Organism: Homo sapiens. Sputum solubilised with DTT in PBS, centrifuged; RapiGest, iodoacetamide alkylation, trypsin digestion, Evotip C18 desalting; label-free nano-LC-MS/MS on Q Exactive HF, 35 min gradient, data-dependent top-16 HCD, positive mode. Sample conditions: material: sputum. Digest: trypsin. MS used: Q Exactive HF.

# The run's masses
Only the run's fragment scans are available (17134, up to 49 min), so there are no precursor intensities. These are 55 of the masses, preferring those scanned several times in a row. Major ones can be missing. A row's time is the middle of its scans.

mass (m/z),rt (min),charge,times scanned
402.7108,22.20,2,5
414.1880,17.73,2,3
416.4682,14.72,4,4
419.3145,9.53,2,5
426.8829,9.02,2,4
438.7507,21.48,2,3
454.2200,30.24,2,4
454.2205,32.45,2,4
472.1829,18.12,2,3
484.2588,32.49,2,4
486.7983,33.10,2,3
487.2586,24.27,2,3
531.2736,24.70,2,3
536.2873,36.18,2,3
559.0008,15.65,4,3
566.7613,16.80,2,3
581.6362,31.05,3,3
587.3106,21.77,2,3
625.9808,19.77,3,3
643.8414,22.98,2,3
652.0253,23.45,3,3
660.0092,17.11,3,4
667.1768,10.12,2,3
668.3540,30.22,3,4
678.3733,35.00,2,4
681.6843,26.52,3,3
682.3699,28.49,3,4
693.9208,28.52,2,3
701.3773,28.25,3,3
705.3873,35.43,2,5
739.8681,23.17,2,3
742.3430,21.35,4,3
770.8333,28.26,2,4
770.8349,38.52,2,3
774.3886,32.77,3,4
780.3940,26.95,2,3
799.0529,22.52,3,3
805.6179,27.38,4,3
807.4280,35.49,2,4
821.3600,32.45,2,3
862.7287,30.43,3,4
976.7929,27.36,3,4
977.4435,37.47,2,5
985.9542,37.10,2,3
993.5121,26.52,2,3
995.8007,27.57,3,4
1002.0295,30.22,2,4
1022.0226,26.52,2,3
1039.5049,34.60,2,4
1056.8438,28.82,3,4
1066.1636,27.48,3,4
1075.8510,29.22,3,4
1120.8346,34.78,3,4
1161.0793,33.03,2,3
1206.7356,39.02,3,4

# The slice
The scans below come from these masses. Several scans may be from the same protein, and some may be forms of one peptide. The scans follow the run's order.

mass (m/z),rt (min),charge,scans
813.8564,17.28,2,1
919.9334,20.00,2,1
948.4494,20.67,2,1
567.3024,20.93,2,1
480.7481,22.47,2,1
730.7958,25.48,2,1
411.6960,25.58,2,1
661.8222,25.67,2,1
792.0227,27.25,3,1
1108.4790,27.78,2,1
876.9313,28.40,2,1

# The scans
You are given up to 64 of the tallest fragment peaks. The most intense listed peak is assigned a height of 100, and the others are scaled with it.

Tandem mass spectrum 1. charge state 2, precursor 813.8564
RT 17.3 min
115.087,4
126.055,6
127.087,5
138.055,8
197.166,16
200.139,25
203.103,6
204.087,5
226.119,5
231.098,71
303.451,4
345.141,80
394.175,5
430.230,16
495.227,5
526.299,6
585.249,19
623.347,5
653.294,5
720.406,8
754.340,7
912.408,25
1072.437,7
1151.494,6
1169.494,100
Fragment annotation:
1169.494 → y11
345.141 → b3
231.098 → b2
912.408 → y9
585.249 → y11^2
1072.437 → y10
754.340 → y7
203.103 → a2
394.175 → y3
653.294 → y6
495.227 → y4
Candidate: TENIPC(cam)GTTGTTC(cam)SK (prob. 0.99)
Source protein: Mucin-5B (MUC5B, Q9HC84)

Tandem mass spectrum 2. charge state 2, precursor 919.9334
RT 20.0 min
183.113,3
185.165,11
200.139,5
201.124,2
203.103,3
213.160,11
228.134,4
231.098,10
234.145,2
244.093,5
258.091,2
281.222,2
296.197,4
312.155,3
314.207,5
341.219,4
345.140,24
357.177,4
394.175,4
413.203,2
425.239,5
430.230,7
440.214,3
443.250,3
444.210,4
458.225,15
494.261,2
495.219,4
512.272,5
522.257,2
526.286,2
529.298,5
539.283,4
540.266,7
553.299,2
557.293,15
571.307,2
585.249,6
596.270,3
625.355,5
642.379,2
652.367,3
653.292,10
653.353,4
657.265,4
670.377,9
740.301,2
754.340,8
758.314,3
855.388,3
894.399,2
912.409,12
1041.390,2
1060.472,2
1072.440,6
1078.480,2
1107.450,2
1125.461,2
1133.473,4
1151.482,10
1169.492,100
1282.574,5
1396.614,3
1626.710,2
Relative to scan 1, this peptide measures about 212.15 Da heavier. Shared peaks include scan 1's y3, y4, y6, y7, y9, y10, y11 and y11^2. Moved by the same mass: scan 1's b2 to 443.250 (b4 here), b3 to 557.293 (b5 here).
Fragment annotation:
1169.492 → y11
345.140 → internal-TEN
458.225 → internal-TENI
557.293 → b5
912.409 → y9
213.160 → b2
185.165 → a2
653.292 → y6
1151.482 → y11-H2O
231.098 → internal-TE
670.377 → b6
754.340 → y7
540.266 → b5-NH3
1072.440 → y10
585.249 → y11^2
244.093 → internal-EN
314.207 → b3
1282.574 → y12
200.139 → internal-NI-CO
529.298 → a5
425.239 → b4-H2O
495.219 → y4
539.283 → b5-H2O
357.177 → internal-ENI
228.134 → internal-NI
653.353 → b6-NH3
296.197 → b3-H2O
394.175 → y3
444.210 → internal-VTEN
652.367 → b6-H2O
183.113 → internal-VT-H2O
1396.614 → y13
596.270 → y5
855.388 → y8
443.250 → b4
203.103 → internal-TT
201.124 → internal-VT
258.091 → internal-PC(cam)
1626.710 → y15
894.399 → y9-H2O
642.379 → a6
234.145 → y2
Candidate: IVTENIPC(cam)GTTGTTC(cam)SK (prob. 0.99)
Source protein: Mucin-5B (MUC5B, Q9HC84)

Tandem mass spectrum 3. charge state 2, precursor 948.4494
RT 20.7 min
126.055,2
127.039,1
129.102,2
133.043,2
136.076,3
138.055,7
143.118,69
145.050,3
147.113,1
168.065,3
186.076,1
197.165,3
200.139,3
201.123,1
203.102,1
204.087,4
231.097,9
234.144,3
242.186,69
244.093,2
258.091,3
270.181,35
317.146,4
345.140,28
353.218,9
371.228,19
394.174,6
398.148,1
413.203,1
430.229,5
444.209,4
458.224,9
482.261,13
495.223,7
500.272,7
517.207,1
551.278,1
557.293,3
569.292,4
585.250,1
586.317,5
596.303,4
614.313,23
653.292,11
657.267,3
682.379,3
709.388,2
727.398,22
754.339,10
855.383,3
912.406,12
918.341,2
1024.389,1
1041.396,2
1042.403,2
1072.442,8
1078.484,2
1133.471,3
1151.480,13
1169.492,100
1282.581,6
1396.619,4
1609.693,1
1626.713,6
Relative to scan 2, this peptide measures about 57.03 Da heavier. The peaks in common include scan 2's y8, y9, y10, y11, y11^2, y12, y13 and y15. Moved by the same mass: that scan's b4 to 500.272, b5 to 614.313, b6 to 727.398.
Fragment annotation:
1169.492 → y11
143.118 → a1
242.186 → a2
270.181 → b2
345.140 → internal-TEN
614.313 → b5
727.398 → b6
371.228 → b3
1151.480 → y11-H2O
482.261 → b4-H2O
912.406 → y9
653.292 → y6
754.339 → y7
458.224 → internal-TENI
353.218 → b3-H2O
231.097 → internal-TE
1072.442 → y10
500.272 → b4
495.223 → y4
1626.713 → y15
394.174 → y3
1282.581 → y12
586.317 → a5
317.146 → internal-GTTG
596.303 → b5-H2O
1396.619 → y13
444.209 → internal-VTEN
855.383 → y8
234.144 → y2
258.091 → internal-PC(cam)
129.102 → y1-H2O
709.388 → b6-H2O
244.093 → internal-EN
133.043 → C(cam) immonium
517.207 → internal-PC(cam)GTT
147.113 → y1
585.250 → y11^2
1609.693 → y15-NH3
201.123 → internal-VT
203.102 → internal-TT
Candidate: (cam)-IVTENIPC(cam)GTTGTTC(cam)SK (prob. 0.70)
Source protein: Mucin-5B (MUC5B, Q9HC84), if the peptide is right

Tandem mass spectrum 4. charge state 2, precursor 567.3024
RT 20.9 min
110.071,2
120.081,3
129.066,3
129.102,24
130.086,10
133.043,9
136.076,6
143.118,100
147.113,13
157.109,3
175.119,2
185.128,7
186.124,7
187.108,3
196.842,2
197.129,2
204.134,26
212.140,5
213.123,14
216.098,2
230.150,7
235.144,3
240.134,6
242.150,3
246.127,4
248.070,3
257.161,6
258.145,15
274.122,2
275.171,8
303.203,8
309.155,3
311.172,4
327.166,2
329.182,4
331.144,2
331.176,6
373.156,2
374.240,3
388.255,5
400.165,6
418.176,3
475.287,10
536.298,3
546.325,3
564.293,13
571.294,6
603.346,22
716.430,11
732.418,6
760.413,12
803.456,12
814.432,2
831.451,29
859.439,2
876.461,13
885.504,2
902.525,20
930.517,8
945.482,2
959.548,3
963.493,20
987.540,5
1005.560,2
Fragment annotation:
143.118 → a1
129.102 → y1-H2O
603.346 → y6
963.493 → y9
258.145 → b2
147.113 → y1
876.461 → y8
716.430 → y7
475.287 → y4
130.086 → y1-NH3
133.043 → C(cam) immonium
275.171 → y2
230.150 → a2
240.134 → b2-H2O
400.165 → b3-H2O
257.161 → y2-H2O
388.255 → y3
246.127 → internal-C(cam)L-CO
329.182 → internal-SLQ
311.172 → internal-SLQ-H2O
546.325 → y5
418.176 → b3
129.066 → internal-GA
248.070 → internal-SC(cam)
242.150 → internal-LQ
331.144 → internal-C(cam)LG
216.098 → internal-GAS
945.482 → y9-H2O
274.122 → internal-C(cam)L
859.439 → b8
Candidate: (cam)-LSC(cam)LGASLQK (prob. 0.80)
Source protein: Mucin-5B (MUC5B, Q9HC84), if the peptide is right

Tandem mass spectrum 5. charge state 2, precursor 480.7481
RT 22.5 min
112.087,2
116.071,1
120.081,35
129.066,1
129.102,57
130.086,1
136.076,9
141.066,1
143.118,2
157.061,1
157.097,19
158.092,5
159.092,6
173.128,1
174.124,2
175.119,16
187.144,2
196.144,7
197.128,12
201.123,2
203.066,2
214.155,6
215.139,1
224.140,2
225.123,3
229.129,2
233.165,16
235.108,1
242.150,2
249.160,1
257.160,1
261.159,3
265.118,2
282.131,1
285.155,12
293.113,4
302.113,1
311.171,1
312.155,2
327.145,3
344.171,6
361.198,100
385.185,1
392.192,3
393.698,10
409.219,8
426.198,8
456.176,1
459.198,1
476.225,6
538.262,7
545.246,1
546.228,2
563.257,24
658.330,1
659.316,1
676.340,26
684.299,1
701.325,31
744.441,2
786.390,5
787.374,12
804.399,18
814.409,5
Fragment annotation:
361.198 → y2
129.102 → a2
676.340 → y5
563.257 → y4
157.097 → b2
804.399 → y6
175.119 → y1
285.155 → b3
787.374 → y6-NH3
393.698 → y6-H2O^2
159.092 → W immonium
344.171 → y2-NH3
476.225 → y3
214.155 → internal-QL-CO
158.092 → y1-NH3
242.150 → internal-QL
203.066 → internal-SD
112.087 → R-NH3 immonium
546.228 → y4-NH3
201.123 → internal-LS
658.330 → y5-H2O
257.160 → a3
282.131 → y4^2
459.198 → y3-NH3
302.113 → internal-DW
173.128 → internal-LS-CO
545.246 → y4-H2O
659.316 → y5-NH3
Candidate: GVQLSDWR (prob. 0.99)
Source protein: Mucin-5B (MUC5B, Q9HC84)

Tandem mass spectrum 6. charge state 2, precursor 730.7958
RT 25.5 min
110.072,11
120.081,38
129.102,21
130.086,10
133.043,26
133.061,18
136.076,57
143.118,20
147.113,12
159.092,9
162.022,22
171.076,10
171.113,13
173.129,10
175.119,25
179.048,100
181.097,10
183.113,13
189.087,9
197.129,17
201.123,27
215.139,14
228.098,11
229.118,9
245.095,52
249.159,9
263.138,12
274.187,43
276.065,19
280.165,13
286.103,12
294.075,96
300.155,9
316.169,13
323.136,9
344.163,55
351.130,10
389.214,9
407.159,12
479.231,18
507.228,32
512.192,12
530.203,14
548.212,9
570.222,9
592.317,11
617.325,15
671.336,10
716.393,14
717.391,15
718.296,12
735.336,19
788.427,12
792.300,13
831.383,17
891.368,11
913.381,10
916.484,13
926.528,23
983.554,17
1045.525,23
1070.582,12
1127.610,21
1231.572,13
Fragment annotation:
179.048 → y1
294.075 → y2
136.076 → Y immonium
344.163 → internal-PM(ox)V
507.228 → internal-PM(ox)VY
133.043 → C(cam) immonium
735.336 → internal-PM(ox)VYLD
276.065 → y2-H2O
530.203 → b6-H2O
792.300 → b8
407.159 → y3
891.368 → b9
228.098 → b3-H2O
171.076 → b2-H2O
913.381 → y7
570.222 → y4
189.087 → b2
548.212 → b6
Candidate: STGC(cam)AAPM(ox)VYLDC(cam) (prob. 0.95)
Source protein: Mucin-5B (MUC5B, Q9HC84)

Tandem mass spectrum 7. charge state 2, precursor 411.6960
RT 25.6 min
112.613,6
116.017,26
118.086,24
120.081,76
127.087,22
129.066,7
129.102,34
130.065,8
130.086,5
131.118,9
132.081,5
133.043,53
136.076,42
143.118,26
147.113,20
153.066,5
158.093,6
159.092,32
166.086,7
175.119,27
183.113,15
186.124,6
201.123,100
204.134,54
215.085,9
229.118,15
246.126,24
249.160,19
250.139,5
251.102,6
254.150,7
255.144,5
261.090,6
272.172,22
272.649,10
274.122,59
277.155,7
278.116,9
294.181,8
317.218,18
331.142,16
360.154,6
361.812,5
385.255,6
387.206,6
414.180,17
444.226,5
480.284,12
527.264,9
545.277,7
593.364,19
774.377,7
Fragment annotation:
274.122 → b2
133.043 → C(cam) immonium
118.086 → y1
246.126 → a2
527.264 → b5-H2O
278.116 → y2
545.277 → b5
387.206 → b3
444.226 → b4
Candidate: LC(cam)LGTC(cam)V (prob. 0.70)
Source protein: Mucin-5B (MUC5B, Q9HC84), if the peptide is right

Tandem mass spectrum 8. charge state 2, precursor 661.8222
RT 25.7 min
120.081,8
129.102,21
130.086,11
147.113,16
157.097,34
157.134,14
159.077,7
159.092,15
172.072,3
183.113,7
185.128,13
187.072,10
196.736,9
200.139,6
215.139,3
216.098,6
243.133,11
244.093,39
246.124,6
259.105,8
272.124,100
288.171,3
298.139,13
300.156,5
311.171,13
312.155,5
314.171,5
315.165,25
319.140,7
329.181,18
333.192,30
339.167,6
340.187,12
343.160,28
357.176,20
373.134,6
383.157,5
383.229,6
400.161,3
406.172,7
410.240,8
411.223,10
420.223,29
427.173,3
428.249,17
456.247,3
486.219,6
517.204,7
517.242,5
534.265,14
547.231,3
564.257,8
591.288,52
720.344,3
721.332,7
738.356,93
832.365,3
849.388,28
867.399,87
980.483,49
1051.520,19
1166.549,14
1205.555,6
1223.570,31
Fragment annotation:
272.124 → b3
738.356 → y6
867.399 → y7
591.288 → y5
980.483 → y8
244.093 → internal-GDA
157.097 → b2
1223.570 → y11
333.192 → y2
420.223 → y3
343.160 → b4
849.388 → y7-H2O
315.165 → a4
129.102 → a2
357.176 → internal-GDAL
1051.520 → y9
428.249 → a5
147.113 → y1
159.092 → W immonium
157.134 → internal-AL-CO
1166.549 → y10
534.265 → y4
185.128 → internal-AL
243.133 → internal-LE
130.086 → y1-NH3
187.072 → internal-DA
120.081 → F immonium
259.105 → internal-GNS
406.172 → internal-FGNS
319.140 → internal-FGN
159.077 → internal-DA-CO
721.332 → y6-NH3
1205.555 → y11-H2O
300.156 → internal-DAL
314.171 → internal-ALE
517.242 → y4-NH3
456.247 → b5
215.139 → internal-LE-CO
720.344 → y6-H2O
172.072 → internal-GN
Candidate: VGDALEFGNSWK (prob. 0.99)
Source protein: Mucin-5B (MUC5B, Q9HC84)

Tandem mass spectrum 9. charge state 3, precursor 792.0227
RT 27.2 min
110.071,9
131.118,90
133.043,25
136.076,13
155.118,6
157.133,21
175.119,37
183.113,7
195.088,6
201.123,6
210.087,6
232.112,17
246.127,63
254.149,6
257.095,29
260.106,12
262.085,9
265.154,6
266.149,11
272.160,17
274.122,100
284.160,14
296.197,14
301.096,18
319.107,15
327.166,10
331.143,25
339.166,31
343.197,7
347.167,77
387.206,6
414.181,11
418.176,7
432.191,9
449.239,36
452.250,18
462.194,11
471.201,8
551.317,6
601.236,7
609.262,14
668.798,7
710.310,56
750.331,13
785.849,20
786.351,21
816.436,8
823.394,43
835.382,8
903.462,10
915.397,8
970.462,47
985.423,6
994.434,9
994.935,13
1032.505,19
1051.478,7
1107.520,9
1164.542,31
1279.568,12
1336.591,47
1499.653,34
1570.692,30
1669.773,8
Fragment annotation:
274.122 → b2
347.167 → y3
246.127 → a2
710.310 → y6
970.462 → y8
1336.591 → y12
823.394 → y7
175.119 → y1
1499.653 → y13
1164.542 → y10
1570.692 → y14
133.043 → C(cam) immonium
331.143 → internal-C(cam)LG
786.351 → p-NH3^3
785.849 → y14^2
301.096 → internal-GTC(cam)-H2O
272.160 → internal-LGT
232.112 → internal-C(cam)V-CO
319.107 → internal-GTC(cam)
609.262 → y5
994.935 → y18^2 13C
136.076 → Y immonium
750.331 → y13^2
1279.568 → y11
260.106 → internal-C(cam)V
462.194 → y4
110.071 → H immonium
432.191 → internal-C(cam)LGT
994.434 → y18^2
262.085 → internal-TC(cam)
1107.520 → y9
835.382 → y15^2
915.397 → y16^2
1669.773 → y15
668.798 → y12^2
418.176 → internal-GTC(cam)V
254.149 → internal-LGT-H2O
985.423 → y18-H2O^2
195.088 → internal-GH
387.206 → b3
Candidate: LC(cam)LGTC(cam)VAYGDGHFITFDGDR (prob. 0.99)
Source protein: Mucin-5B (MUC5B, Q9HC84)

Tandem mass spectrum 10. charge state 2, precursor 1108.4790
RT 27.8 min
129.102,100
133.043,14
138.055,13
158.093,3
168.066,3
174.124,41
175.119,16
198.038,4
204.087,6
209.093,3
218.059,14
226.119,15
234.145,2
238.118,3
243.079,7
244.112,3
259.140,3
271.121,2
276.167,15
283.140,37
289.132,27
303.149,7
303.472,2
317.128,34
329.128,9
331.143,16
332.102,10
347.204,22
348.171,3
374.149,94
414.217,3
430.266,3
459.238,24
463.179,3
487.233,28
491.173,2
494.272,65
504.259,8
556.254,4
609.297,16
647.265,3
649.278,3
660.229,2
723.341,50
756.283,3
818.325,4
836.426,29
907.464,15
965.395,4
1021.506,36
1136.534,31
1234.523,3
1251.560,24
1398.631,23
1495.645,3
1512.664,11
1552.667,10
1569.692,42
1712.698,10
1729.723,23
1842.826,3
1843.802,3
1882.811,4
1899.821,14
Fragment annotation:
129.102 → a1
374.149 → b3
494.272 → y4
723.341 → y6
1569.692 → y14
1021.506 → y9
317.128 → b2
1136.534 → y10
836.426 → y7
487.233 → b4
289.132 → a2
459.238 → a4
1251.560 → y11
1398.631 → y12
1729.723 → y15
347.204 → y3
609.297 → y5
175.119 → y1
331.143 → internal-C(cam)GL
907.464 → y8
276.167 → y2
1899.821 → y17
133.043 → C(cam) immonium
218.059 → internal-C(cam)G
1512.664 → y13
332.102 → internal-C(cam)GN
1552.667 → y14-NH3
1712.698 → y15-NH3
965.395 → b8
818.325 → b7
1882.811 → y17-NH3
647.265 → b5
158.093 → y1-NH3
259.140 → y2-NH3
1495.645 → y13-NH3
1234.523 → y11-NH3
491.173 → internal-C(cam)GLC(cam)
Candidate: (cam)-VC(cam)GLC(cam)GNFDDNAINDFATR (prob. 0.85)
Source protein: Mucin-5B (MUC5B, Q9HC84)

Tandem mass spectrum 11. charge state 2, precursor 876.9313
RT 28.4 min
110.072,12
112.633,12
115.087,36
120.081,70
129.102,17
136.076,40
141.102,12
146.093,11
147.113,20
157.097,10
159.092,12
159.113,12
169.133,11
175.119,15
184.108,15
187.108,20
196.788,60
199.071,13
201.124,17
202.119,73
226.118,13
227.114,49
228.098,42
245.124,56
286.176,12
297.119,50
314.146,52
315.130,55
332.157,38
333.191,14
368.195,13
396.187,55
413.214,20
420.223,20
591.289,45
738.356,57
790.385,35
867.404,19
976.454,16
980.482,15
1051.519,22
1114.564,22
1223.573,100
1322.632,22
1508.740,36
Fragment annotation:
1223.573 → y11
120.081 → F immonium
738.356 → y6
314.146 → b3-NH3
227.114 → b2-NH3
591.289 → y5
1508.740 → y14
1322.632 → y12
1051.519 → y9
147.113 → y1
413.214 → b4-NH3
420.223 → y3
187.108 → internal-SV
867.404 → y7
129.102 → y1-H2O
980.482 → y8
333.191 → y2
159.092 → W immonium
159.113 → internal-SV-CO
286.176 → internal-SVV
157.097 → internal-VG
Candidate: SRSVVGDALEFGNSWK as its M+1 isotope (prob. 0.90)
Source protein: Mucin-5B (MUC5B, Q9HC84)

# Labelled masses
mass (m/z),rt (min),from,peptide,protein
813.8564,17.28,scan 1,TENIPC(cam)GTTGTTC(cam)SK,MUC5B
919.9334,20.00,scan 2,IVTENIPC(cam)GTTGTTC(cam)SK,MUC5B
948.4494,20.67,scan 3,(cam)-IVTENIPC(cam)GTTGTTC(cam)SK (uncertain),"MUC5B, if the peptide is right"
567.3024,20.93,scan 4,(cam)-LSC(cam)LGASLQK (uncertain),"MUC5B, if the peptide is right"
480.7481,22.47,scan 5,GVQLSDWR,MUC5B
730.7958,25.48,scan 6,STGC(cam)AAPM(ox)VYLDC(cam),MUC5B
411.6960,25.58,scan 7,LC(cam)LGTC(cam)V (uncertain),"MUC5B, if the peptide is right"
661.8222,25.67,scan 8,VGDALEFGNSWK,MUC5B
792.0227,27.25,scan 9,LC(cam)LGTC(cam)VAYGDGHFITFDGDR,MUC5B
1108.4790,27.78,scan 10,(cam)-VC(cam)GLC(cam)GNFDDNAINDFATR,MUC5B
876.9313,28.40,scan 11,SRSVVGDALEFGNSWK as its M+1 isotope,MUC5B

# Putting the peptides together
- Scans 1, 2, 5, 6, 8, 9, 10 and 11: 8 peptides of Mucin-5B (MUC5B, Q9HC84). These scans cover residues 677-684, 791-803, 890-910, 937-953 and 1022-1056 of its 5762 residues. Scans 3, 4 and 7 may belong here too.